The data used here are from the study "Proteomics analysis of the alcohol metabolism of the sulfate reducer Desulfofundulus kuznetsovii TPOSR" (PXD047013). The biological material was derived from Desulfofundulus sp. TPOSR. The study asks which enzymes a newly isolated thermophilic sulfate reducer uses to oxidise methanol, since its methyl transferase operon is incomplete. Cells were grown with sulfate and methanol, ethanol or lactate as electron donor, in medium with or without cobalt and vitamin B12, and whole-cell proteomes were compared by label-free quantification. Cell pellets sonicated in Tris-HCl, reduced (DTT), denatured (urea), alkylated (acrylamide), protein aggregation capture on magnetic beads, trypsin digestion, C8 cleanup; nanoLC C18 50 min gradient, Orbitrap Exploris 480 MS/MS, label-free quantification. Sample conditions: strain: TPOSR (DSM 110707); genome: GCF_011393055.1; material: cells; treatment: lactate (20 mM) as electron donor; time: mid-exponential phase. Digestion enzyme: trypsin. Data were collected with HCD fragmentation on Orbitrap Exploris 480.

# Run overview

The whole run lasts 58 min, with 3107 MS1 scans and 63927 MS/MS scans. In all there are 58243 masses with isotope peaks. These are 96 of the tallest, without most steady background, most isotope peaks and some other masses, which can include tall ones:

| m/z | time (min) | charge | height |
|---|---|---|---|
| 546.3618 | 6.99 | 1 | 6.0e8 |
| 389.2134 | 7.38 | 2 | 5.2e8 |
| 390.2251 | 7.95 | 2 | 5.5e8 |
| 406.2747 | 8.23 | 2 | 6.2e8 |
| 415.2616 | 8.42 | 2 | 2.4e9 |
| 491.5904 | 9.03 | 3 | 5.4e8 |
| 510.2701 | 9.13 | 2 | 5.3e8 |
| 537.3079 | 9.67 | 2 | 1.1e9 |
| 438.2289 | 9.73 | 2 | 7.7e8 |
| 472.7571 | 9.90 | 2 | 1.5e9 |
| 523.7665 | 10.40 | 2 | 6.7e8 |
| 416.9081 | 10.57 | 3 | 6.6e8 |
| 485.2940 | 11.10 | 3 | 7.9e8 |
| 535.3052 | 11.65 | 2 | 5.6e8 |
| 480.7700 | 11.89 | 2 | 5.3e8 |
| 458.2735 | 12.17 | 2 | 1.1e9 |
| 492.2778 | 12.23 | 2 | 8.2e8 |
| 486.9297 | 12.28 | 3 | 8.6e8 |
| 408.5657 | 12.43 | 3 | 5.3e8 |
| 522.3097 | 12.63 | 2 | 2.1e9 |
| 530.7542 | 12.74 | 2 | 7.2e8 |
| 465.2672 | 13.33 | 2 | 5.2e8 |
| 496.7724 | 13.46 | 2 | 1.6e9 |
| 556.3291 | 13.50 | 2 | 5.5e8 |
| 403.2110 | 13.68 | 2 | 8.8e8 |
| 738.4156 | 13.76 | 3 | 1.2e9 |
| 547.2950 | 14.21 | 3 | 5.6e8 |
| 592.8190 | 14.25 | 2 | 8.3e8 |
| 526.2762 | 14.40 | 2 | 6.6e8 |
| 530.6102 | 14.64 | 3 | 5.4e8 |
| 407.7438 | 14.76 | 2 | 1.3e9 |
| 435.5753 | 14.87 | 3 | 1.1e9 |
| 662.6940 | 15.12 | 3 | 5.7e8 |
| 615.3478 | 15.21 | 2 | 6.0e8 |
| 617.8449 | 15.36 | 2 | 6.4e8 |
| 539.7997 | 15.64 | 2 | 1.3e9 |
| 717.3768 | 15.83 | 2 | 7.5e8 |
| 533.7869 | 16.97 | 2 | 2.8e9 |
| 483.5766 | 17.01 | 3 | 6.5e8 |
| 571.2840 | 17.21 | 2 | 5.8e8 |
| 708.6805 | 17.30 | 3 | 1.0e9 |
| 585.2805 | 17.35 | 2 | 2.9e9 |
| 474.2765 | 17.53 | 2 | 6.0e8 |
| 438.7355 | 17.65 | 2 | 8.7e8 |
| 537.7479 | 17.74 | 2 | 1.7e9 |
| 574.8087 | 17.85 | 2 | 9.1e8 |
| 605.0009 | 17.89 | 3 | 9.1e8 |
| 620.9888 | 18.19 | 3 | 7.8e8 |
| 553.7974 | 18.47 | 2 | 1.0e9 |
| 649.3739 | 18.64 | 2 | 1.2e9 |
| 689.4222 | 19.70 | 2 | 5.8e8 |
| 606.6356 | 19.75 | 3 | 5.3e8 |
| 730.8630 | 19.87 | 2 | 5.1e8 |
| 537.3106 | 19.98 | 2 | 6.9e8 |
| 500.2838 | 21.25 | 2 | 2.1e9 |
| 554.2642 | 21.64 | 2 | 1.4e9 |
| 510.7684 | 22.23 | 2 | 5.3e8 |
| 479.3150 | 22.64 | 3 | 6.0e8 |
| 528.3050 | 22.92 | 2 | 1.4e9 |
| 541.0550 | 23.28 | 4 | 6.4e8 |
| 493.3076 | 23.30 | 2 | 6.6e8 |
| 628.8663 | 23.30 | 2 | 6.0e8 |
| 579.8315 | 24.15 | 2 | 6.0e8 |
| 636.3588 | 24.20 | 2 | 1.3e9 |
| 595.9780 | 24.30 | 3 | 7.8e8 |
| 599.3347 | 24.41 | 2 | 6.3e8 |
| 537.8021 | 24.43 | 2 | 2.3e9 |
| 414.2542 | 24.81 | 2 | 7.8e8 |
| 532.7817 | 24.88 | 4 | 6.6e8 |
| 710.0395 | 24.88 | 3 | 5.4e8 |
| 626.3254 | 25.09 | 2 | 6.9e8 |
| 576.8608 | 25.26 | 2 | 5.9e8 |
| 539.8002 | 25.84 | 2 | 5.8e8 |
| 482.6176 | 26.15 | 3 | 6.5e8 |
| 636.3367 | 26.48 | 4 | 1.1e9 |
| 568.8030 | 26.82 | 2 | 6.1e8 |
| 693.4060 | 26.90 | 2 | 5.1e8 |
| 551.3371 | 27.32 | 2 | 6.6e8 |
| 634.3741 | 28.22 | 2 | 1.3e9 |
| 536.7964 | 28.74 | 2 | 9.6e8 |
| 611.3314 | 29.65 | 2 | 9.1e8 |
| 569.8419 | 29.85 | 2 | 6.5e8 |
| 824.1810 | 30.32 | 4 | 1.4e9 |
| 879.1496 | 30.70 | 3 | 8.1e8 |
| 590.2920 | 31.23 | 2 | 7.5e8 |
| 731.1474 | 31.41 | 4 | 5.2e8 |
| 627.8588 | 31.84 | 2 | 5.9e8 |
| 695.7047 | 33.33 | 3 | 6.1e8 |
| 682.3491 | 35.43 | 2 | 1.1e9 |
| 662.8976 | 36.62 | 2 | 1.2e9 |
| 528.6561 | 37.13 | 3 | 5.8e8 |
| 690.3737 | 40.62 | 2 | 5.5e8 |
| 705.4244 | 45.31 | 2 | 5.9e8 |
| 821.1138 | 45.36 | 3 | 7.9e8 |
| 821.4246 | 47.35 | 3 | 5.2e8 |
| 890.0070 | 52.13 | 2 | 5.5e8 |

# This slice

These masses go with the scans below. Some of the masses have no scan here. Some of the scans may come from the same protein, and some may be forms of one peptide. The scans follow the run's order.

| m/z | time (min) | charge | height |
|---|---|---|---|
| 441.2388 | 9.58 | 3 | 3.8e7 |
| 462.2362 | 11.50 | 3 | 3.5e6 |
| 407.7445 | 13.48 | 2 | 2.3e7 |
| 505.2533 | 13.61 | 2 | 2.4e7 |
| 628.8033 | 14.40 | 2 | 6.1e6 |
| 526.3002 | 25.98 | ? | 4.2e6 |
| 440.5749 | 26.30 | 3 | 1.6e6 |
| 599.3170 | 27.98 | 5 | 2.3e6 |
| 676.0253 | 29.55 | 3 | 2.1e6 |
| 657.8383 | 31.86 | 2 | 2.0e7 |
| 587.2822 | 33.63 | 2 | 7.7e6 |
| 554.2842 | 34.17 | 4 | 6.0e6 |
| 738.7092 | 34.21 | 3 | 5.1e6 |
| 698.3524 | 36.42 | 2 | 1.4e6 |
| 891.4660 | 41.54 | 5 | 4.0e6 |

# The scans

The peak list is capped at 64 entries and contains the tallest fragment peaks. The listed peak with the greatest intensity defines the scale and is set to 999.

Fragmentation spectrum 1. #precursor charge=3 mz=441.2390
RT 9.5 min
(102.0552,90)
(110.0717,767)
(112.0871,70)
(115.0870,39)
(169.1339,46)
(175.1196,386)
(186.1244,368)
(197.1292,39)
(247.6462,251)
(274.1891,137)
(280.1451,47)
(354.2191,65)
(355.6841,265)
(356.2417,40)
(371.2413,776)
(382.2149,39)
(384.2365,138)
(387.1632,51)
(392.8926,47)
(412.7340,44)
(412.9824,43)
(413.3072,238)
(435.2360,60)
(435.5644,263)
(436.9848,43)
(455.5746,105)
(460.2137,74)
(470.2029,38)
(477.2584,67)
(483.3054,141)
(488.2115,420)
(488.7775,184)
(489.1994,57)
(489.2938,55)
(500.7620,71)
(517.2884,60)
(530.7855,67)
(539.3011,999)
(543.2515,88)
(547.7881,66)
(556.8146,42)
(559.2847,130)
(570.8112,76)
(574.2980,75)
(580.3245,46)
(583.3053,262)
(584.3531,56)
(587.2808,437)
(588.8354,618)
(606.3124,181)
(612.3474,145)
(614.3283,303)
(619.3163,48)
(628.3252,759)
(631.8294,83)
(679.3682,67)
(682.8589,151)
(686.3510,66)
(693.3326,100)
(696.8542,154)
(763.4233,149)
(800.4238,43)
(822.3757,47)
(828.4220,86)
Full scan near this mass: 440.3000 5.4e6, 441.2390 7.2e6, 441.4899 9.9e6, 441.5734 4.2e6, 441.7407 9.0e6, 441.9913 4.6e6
Assigned peaks: 102.0552 (immonium E), 112.0871 (immonium R-NH3), 175.1196 (y1), 247.6462 (y3++), 355.6841 (y5++), 356.2417 (a4), 384.2365 (b4), 435.2360 (p-H2O+++), 435.5644 (p-NH3+++), 477.2584 (y3-NH3), 483.3054 (b5), 547.7881 (y9++), 574.2980 (b10++), 583.3053 (y10++), 584.3531 (a6), 612.3474 (b6), 693.3326 (y5-NH3), 800.4238 (a8), 822.3757 (y6-NH3), 828.4220 (b8)
ID: RAGVVESEYRR (confidence 0.99)
Source protein: CRISPR-associated protein TM1802 (Cas_TM1802) (SAMN02745219_03415, A0A1M6MEN3, Desulfofundulus thermosubterraneus)
Probable co-eluting peptide: DRDTVVTGRPTGHPVR, 4+, precursor 441.49. Ions: 274.1891 (y2), 371.2413 (y3), 387.1632 (b3), 488.2115 (b4), 587.2808 (b5), 686.3510 (b6), 763.4233 (y7)

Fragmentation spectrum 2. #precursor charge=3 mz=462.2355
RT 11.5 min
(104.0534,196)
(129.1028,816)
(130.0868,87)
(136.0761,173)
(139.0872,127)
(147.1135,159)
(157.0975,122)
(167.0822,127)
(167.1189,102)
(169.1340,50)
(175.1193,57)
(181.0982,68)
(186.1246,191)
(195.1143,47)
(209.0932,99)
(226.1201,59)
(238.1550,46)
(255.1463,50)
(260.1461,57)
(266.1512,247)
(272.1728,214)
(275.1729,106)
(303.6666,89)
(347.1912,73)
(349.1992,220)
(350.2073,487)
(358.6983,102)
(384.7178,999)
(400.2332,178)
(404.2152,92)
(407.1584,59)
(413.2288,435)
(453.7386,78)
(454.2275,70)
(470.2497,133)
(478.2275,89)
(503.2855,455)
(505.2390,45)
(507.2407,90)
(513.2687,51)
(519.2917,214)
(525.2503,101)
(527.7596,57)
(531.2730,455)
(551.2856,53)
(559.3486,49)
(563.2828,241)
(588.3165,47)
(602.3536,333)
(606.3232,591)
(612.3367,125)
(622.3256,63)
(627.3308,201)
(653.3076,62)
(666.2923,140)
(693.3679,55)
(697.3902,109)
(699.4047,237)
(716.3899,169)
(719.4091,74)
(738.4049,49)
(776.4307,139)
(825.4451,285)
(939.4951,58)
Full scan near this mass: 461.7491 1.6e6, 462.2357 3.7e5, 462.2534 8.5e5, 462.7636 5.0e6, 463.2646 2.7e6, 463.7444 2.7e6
Assigned peaks: 104.0534 (immonium M), 129.1028 (y1-H2O), 130.0868 (y1-NH3), 136.0761 (immonium Y), 147.1135 (y1), 260.1461 (b2), 303.6666 (y5++), 407.1584 (internal ADYG), 470.2497 (y8++), 519.2917 (y4), 527.7596 (y9++), 563.2828 (y10++), 588.3165 (y5-H2O), 606.3232 (y5), 627.3308 (y11++), 666.2923 (b6), 719.4091 (y6), 776.4307 (y7), 939.4951 (y8)
ID: MKADYGLSSERK (confidence 0.99)
Source protein: Homing endonuclease LAGLIDADG domain-containing protein (SAMN02745219_00802, A0A1M6D2X2, Desulfofundulus thermosubterraneus)

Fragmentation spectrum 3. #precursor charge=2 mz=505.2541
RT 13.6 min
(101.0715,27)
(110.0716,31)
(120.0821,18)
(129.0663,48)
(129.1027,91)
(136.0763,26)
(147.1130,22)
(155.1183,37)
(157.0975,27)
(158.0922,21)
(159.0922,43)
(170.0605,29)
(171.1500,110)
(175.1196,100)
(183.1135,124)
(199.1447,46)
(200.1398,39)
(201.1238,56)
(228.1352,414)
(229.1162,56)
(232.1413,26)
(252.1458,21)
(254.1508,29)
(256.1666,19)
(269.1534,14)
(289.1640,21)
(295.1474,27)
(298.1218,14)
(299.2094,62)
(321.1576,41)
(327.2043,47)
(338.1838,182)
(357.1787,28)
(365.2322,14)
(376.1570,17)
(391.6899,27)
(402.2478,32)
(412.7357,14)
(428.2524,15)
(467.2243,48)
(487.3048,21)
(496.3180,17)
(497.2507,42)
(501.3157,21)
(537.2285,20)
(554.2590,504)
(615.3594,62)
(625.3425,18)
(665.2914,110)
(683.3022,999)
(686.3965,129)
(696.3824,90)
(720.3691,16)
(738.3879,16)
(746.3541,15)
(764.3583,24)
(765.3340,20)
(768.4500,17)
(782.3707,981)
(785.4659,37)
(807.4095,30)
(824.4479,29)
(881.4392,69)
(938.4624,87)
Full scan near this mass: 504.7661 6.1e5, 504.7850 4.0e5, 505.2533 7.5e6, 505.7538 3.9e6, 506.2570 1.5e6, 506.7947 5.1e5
Assigned peaks: 101.0715 (a2), 129.0663 (b2), 129.1027 (internal GV-CO), 136.0763 (immonium Y), 157.0975 (internal GV), 158.0922 (y1-NH3), 171.1500 (internal VV-CO), 175.1196 (y1), 199.1447 (internal VV), 200.1398 (a3), 228.1352 (b3), 256.1666 (internal GVV), 299.2094 (a4), 321.1576 (y2-NH3), 327.2043 (b4), 338.1838 (y2), 391.6899 (y6++), 467.2243 (y3), 537.2285 (y4-NH3), 554.2590 (y4), 665.2914 (y5-H2O), 683.3022 (y5), 764.3583 (y6-H2O), 782.3707 (y6), 881.4392 (y7), 938.4624 (y8)
ID: AGVVESEYR (confidence 0.99)
Source protein: CRISPR-associated protein TM1802 (Cas_TM1802) (SAMN02745219_03415, A0A1M6MEN3, Desulfofundulus thermosubterraneus)

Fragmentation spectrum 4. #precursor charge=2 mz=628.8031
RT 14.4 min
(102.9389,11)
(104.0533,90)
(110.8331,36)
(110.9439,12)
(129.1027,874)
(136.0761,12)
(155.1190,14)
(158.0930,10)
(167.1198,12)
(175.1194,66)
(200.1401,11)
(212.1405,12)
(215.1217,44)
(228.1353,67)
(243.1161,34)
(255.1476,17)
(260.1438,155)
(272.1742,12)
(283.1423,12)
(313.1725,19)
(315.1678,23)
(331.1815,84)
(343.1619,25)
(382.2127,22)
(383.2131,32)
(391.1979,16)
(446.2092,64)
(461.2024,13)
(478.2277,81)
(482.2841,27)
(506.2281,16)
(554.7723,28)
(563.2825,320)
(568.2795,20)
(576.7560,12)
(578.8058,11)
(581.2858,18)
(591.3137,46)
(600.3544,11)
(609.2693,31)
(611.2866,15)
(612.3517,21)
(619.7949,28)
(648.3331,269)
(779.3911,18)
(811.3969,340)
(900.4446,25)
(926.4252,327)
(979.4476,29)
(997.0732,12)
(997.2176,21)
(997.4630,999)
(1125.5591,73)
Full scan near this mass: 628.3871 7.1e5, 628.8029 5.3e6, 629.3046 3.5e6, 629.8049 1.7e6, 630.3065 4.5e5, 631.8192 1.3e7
Compared with scan 2, the neutral mass is about 128.09 Da lighter. Shared peaks include that scan's b2. Moved by the same mass: scan 2's y4 to 391.1979 (y3 here), y5 to 478.2277 (y4 here), y6 to 591.3137 (y5 here), y7 to 648.3331 (y6 here), y8 to 811.3969 (y7 here).
Assigned peaks: 104.0533 (immonium M), 136.0761 (immonium Y), 158.0930 (y1-NH3), 175.1194 (y1), 200.1401 (internal KA), 243.1161 (b2-NH3), 260.1438 (b2), 313.1725 (b3-H2O), 315.1678 (internal KAD), 331.1815 (b3), 391.1979 (y3), 446.2092 (b4), 461.2024 (y4-NH3), 478.2277 (y4), 554.7723 (y10-NH3++), 563.2825 (y10++), 591.3137 (y5), 609.2693 (b5), 619.7949 (p-H2O++), 648.3331 (y6), 811.3969 (y7), 926.4252 (y8), 979.4476 (y9-H2O), 997.4630 (y9), 1125.5591 (y10)
ID: MKADYGLSSER (confidence 0.99)
Source protein: Homing endonuclease LAGLIDADG domain-containing protein (SAMN02745219_00802, A0A1M6D2X2, Desulfofundulus thermosubterraneus)

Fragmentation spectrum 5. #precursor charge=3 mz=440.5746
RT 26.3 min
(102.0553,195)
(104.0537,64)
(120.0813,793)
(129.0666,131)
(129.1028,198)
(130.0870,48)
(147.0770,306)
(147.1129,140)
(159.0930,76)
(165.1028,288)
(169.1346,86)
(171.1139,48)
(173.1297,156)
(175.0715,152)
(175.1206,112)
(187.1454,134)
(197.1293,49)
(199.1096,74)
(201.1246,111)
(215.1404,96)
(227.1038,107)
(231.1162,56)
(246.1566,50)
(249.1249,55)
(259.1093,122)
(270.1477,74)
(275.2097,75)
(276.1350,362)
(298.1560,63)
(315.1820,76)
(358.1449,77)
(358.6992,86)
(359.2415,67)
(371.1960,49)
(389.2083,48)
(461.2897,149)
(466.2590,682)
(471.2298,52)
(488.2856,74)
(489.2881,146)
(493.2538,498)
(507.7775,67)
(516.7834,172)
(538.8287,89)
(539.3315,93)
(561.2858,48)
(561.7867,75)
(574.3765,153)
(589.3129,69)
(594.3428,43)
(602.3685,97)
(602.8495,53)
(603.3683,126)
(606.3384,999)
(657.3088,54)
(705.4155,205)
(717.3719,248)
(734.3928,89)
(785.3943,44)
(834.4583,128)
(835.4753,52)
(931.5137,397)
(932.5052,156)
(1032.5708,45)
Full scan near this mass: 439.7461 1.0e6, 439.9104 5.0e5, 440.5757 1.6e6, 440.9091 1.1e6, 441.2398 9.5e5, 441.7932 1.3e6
Assigned peaks: 102.0553 (immonium E), 104.0537 (immonium M), 129.1028 (y1-H2O), 130.0870 (y1-NH3), 147.0770 (a2), 147.1129 (y1), 159.0930 (immonium W), 175.0715 (b2), 270.1477 (b3-H2O), 275.2097 (y2), 358.1449 (internal PEM), 371.1960 (b4-H2O), 389.2083 (b4), 461.2897 (y3), 466.2590 (y7++), 471.2298 (internal PEMI), 507.7775 (y8-H2O++), 516.7834 (y8++), 574.3765 (y4), 657.3088 (internal PEMIW), 705.4155 (y5), 834.4583 (y6), 931.5137 (y7), 1032.5708 (y8)
ID: SSLTPEMIWKK (confidence 0.99)
Source protein: CRISPR-associated protein TM1802 (Cas_TM1802) (SAMN02745219_03415, A0A1M6MEN3, Desulfofundulus thermosubterraneus)

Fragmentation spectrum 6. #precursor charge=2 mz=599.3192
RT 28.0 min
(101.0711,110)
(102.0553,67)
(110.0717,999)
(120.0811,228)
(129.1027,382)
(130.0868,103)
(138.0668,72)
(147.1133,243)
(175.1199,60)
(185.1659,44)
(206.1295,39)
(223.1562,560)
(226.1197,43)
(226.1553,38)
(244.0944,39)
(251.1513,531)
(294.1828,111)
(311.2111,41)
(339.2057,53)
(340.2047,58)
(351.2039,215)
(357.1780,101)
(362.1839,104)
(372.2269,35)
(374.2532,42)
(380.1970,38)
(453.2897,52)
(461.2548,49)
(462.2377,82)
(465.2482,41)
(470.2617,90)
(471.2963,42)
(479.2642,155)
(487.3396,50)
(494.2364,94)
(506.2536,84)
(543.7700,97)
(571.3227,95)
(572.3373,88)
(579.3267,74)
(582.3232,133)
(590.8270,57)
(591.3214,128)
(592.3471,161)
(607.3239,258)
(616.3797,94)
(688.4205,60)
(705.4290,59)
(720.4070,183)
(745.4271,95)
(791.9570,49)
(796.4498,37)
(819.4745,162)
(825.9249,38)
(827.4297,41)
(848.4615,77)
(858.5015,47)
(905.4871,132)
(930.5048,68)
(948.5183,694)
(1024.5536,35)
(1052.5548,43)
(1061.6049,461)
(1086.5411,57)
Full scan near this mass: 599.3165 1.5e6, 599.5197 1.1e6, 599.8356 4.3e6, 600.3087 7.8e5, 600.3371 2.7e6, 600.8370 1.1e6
Assigned peaks: no assignments
ID: not identified

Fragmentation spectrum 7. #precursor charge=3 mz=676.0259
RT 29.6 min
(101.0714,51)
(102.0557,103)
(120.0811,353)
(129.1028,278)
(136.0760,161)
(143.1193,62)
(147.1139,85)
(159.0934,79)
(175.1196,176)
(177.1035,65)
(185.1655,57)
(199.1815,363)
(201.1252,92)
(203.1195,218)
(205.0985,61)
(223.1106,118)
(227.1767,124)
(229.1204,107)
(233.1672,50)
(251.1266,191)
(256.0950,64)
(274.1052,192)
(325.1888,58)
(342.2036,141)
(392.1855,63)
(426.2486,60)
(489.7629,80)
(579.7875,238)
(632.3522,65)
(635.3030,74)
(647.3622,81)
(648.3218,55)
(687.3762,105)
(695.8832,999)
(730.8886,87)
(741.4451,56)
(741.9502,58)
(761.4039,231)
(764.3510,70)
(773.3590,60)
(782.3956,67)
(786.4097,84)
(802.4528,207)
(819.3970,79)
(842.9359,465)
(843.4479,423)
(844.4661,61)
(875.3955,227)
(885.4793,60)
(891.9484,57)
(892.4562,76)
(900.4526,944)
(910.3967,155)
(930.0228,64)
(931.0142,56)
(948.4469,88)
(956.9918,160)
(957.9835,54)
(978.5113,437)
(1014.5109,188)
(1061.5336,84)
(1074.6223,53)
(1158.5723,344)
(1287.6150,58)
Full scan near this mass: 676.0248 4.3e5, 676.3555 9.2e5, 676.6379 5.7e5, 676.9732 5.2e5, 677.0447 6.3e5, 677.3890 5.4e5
Assigned peaks: 101.0714 (immonium Q), 102.0557 (immonium E), 136.0760 (immonium Y), 175.1196 (y1), 199.1815 (a2), 201.1252 (internal LD-CO), 227.1767 (b2), 229.1204 (internal LD), 325.1888 (internal PQV), 342.2036 (b3), 392.1855 (internal LDY), 489.7629 (y8-NH3++), 647.3622 (y11++), 687.3762 (y12-NH3++), 695.8832 (y12++), 761.4039 (y13++), 842.9359 (y14++), 900.4526 (y15++), 956.9918 (y16++), 978.5113 (y8-NH3)
ID: LLDYMPQVAEEAVHVRR (confidence 0.90)
Source protein: CRISPR-associated protein TM1802 (Cas_TM1802) (SAMN02745219_03415, A0A1M6MEN3, Desulfofundulus thermosubterraneus)

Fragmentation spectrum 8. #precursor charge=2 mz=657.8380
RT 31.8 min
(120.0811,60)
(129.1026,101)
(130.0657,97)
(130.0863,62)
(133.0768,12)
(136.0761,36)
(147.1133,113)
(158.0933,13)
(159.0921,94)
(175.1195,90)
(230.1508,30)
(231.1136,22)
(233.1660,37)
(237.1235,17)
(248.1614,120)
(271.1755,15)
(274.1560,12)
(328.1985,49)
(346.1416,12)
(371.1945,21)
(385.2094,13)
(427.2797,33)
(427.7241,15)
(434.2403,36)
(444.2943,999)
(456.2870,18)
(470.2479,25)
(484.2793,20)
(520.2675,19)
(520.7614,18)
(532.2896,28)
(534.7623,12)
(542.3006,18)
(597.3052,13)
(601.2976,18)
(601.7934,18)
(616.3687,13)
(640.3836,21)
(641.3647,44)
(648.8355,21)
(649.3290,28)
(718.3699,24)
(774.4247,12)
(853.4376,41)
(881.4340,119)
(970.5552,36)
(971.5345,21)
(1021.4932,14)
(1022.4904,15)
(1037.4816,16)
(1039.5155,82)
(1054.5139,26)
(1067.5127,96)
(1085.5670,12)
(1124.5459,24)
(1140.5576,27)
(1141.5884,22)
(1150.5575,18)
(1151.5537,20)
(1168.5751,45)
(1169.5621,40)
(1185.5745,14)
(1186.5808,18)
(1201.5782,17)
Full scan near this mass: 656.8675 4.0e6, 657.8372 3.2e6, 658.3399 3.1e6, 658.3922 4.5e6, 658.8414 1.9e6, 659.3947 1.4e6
Assigned peaks: 120.0811 (immonium F), 129.1026 (y1-H2O), 130.0863 (y1-NH3), 136.0761 (immonium Y), 147.1133 (y1), 159.0921 (immonium W), 230.1508 (y2-H2O), 233.1660 (a2), 248.1614 (y2), 434.2403 (y3), 470.2479 (y6++), 532.2896 (b4), 597.3052 (y4), 601.2976 (y8++), 648.8355 (p-H2O++), 649.3290 (p-NH3++), 718.3699 (b5), 853.4376 (a6), 881.4340 (b6), 1037.4816 (y7-NH3), 1039.5155 (a7), 1054.5139 (y7), 1067.5127 (b7), 1150.5575 (b8-H2O), 1151.5537 (b8-H2O iso1), 1201.5782 (y8)
ID: LFDRWYWTK (confidence 0.99)
Source protein: CRISPR-associated protein TM1802 (Cas_TM1802) (SAMN02745219_03415, A0A1M6MEN3, Desulfofundulus thermosubterraneus)

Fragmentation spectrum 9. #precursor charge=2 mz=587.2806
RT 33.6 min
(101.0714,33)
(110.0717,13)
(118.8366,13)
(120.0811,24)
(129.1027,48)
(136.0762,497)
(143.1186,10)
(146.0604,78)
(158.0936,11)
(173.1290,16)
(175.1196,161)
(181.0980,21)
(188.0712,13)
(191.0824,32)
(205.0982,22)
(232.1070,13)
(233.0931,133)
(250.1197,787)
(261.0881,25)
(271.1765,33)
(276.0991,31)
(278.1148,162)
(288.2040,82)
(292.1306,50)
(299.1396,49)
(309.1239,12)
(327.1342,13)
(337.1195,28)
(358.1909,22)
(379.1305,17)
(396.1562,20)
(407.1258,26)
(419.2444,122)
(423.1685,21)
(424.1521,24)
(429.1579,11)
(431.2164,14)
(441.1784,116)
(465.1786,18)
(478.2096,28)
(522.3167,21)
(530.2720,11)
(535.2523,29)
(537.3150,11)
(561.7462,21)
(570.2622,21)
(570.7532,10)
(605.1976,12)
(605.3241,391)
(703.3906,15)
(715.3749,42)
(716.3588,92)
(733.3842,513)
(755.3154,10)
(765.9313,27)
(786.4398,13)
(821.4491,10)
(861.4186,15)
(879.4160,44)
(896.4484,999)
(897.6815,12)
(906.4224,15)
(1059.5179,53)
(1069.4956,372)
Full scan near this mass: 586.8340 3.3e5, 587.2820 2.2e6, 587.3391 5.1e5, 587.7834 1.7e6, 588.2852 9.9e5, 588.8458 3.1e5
Assigned peaks: 101.0714 (immonium Q), 136.0762 (immonium Y), 158.0936 (y1-NH3), 175.1196 (y1), 250.1197 (a2), 261.0881 (b2-NH3), 271.1765 (y2-NH3), 278.1148 (b2), 288.2040 (y2), 292.1306 (internal YQ), 299.1396 (internal YY-CO), 327.1342 (internal YY), 419.2444 (y3), 423.1685 (b3-H2O), 424.1521 (b3-NH3), 441.1784 (b3), 478.2096 (internal YQW), 605.3241 (y4), 716.3588 (y5-NH3), 733.3842 (y5), 755.3154 (b5), 879.4160 (y6-NH3), 896.4484 (y6), 1059.5179 (y7)
ID: NYYQWMLR (confidence 0.99)
Source protein: Homing endonuclease LAGLIDADG domain-containing protein (SAMN02745219_00802, A0A1M6D2X2, Desulfofundulus thermosubterraneus)

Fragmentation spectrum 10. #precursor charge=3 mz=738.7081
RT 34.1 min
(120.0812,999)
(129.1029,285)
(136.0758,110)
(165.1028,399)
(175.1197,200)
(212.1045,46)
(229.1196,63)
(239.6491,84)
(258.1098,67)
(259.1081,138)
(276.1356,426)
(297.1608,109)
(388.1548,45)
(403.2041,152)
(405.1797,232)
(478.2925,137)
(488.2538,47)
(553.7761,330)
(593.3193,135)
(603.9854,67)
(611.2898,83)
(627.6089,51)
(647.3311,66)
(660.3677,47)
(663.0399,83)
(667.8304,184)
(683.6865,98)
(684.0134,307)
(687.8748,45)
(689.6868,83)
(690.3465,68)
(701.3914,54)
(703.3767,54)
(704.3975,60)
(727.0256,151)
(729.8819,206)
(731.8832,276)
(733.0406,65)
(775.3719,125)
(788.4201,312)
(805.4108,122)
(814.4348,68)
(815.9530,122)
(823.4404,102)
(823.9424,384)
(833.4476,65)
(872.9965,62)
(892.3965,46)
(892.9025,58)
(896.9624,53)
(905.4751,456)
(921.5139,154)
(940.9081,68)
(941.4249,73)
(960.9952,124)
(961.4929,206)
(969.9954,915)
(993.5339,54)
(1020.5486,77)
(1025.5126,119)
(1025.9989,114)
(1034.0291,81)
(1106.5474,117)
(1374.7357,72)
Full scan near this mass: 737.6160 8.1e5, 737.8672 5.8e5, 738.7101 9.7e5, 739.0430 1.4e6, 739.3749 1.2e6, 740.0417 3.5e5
Assigned peaks: 120.0812 (immonium F), 136.0758 (immonium Y), 175.1197 (y1), 229.1196 (internal LD), 239.6491 (y3++), 258.1098 (internal QE), 259.1081 (b2-NH3), 276.1356 (b2), 297.1608 (y4++), 388.1548 (b3-NH3), 403.2041 (y6++), 405.1797 (b3), 478.2925 (y3), 488.2538 (y8++), 553.7761 (y9++), 593.3193 (y4), 603.9854 (y15+++), 611.2898 (y10++), 667.8304 (y11++), 689.6868 (y17+++), 731.8832 (y12++), 733.0406 (p-NH3+++), 788.4201 (y13++), 823.9424 (y14++), 896.9624 (y15-NH3++), 905.4751 (y15++), 960.9952 (y16-H2O++), 961.4929 (y16-NH3++), 969.9954 (y16++), 993.5339 (b8), 1025.5126 (y17-NH3++), 1034.0291 (y17++), 1106.5474 (y9)
ID: FQEYALKLDMGLPDDFRR (confidence 0.99)
Source protein: CRISPR-associated protein TM1802 (Cas_TM1802) (SAMN02745219_03415, A0A1M6MEN3, Desulfofundulus thermosubterraneus)

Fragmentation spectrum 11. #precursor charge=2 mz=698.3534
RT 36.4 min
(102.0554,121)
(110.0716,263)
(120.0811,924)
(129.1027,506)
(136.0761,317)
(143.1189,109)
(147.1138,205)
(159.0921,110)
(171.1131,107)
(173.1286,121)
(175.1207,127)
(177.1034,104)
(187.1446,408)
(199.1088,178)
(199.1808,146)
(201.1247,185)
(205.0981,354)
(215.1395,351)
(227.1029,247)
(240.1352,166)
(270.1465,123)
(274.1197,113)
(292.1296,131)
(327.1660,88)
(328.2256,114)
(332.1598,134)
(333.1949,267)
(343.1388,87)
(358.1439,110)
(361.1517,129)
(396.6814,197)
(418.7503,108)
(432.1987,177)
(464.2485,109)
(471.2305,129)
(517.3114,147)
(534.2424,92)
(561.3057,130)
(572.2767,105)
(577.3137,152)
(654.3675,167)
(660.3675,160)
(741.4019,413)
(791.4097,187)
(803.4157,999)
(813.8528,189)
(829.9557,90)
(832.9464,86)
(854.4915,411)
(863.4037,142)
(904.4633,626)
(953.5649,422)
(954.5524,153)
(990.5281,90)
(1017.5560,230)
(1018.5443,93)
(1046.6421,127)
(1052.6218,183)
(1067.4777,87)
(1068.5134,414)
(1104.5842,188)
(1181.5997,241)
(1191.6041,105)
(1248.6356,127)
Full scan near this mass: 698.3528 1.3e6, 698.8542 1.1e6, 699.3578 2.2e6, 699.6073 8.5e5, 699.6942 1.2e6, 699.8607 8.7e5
Assigned peaks: 102.0554 (immonium E), 120.0811 (immonium F), 129.1027 (y1-H2O), 147.1138 (y1), 159.0921 (immonium W), 177.1034 (a2), 205.0981 (b2), 274.1197 (b3-H2O), 292.1296 (b3), 333.1949 (y2), 358.1439 (internal PEM), 361.1517 (b4-H2O), 471.2305 (internal PEMI), 577.3137 (y4), 803.4157 (y6), 904.4633 (y7), 1017.5560 (y8), 1104.5842 (y9), 1191.6041 (y10), 1248.6356 (y11)
ID: FGSSLTPEMIWK (confidence 0.99)
Source protein: CRISPR-associated protein TM1802 (Cas_TM1802) (SAMN02745219_03415, A0A1M6MEN3, Desulfofundulus thermosubterraneus)

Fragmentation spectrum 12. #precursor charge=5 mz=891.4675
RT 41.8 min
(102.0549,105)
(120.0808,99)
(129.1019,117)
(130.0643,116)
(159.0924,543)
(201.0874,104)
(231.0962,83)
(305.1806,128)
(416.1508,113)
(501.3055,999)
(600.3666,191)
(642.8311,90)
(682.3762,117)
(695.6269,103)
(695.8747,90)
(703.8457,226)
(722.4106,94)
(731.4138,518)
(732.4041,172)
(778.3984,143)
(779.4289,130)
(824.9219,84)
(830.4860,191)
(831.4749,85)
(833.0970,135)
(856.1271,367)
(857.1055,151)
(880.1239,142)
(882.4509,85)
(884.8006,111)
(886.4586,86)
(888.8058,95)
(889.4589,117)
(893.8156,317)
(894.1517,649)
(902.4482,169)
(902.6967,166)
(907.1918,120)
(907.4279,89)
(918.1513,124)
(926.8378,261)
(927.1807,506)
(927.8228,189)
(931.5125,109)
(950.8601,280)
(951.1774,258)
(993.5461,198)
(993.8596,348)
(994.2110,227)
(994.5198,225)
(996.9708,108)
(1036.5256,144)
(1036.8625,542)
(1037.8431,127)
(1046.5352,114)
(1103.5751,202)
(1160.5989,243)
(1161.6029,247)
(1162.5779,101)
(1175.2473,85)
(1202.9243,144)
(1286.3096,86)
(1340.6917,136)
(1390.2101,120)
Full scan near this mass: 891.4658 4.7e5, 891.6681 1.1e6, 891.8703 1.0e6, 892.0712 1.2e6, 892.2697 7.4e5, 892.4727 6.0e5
Assigned peaks: no assignments
ID: unknown

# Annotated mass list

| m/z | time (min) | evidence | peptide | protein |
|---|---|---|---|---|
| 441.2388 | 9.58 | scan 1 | RAGVVESEYRR | CRISPR-associated protein TM1802 (Cas_TM1802) (A0A1M6MEN3) |
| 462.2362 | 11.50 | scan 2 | MKADYGLSSERK | Homing endonuclease LAGLIDADG domain-containing protein (A0A1M6D2X2) |
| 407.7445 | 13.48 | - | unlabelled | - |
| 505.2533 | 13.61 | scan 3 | AGVVESEYR | CRISPR-associated protein TM1802 (Cas_TM1802) (A0A1M6MEN3) |
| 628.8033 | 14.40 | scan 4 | MKADYGLSSER | Homing endonuclease LAGLIDADG domain-containing protein (A0A1M6D2X2) |
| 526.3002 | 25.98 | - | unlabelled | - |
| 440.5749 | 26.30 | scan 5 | SSLTPEMIWKK | CRISPR-associated protein TM1802 (Cas_TM1802) (A0A1M6MEN3) |
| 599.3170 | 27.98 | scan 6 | unlabelled | - |
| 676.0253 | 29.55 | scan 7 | LLDYMPQVAEEAVHVRR | CRISPR-associated protein TM1802 (Cas_TM1802) (A0A1M6MEN3) |
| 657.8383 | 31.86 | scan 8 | LFDRWYWTK | CRISPR-associated protein TM1802 (Cas_TM1802) (A0A1M6MEN3) |
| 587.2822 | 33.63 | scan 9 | NYYQWMLR | Homing endonuclease LAGLIDADG domain-containing protein (A0A1M6D2X2) |
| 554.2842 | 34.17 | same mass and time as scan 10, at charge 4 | FQEYALKLDMGLPDDFRR | CRISPR-associated protein TM1802 (Cas_TM1802) (A0A1M6MEN3) |
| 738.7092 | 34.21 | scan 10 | FQEYALKLDMGLPDDFRR | CRISPR-associated protein TM1802 (Cas_TM1802) (A0A1M6MEN3) |
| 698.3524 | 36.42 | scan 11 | FGSSLTPEMIWK | CRISPR-associated protein TM1802 (Cas_TM1802) (A0A1M6MEN3) |
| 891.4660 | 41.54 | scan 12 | unlabelled | - |

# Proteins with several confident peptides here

- Scans 1, 3, 5, 7, 8, 10 and 11: 7 peptides of CRISPR-associated protein TM1802 (Cas_TM1802) (SAMN02745219_03415, A0A1M6MEN3, Desulfofundulus thermosubterraneus). These scans cover residues 440-456, 593-601, 619-631 and 636-664 of its 694 residues.
- Scans 2, 4 and 9: 3 peptides of Homing endonuclease LAGLIDADG domain-containing protein (SAMN02745219_00802, A0A1M6D2X2, Desulfofundulus thermosubterraneus). These scans cover residues 62-69 and 99-110 of its 151 residues.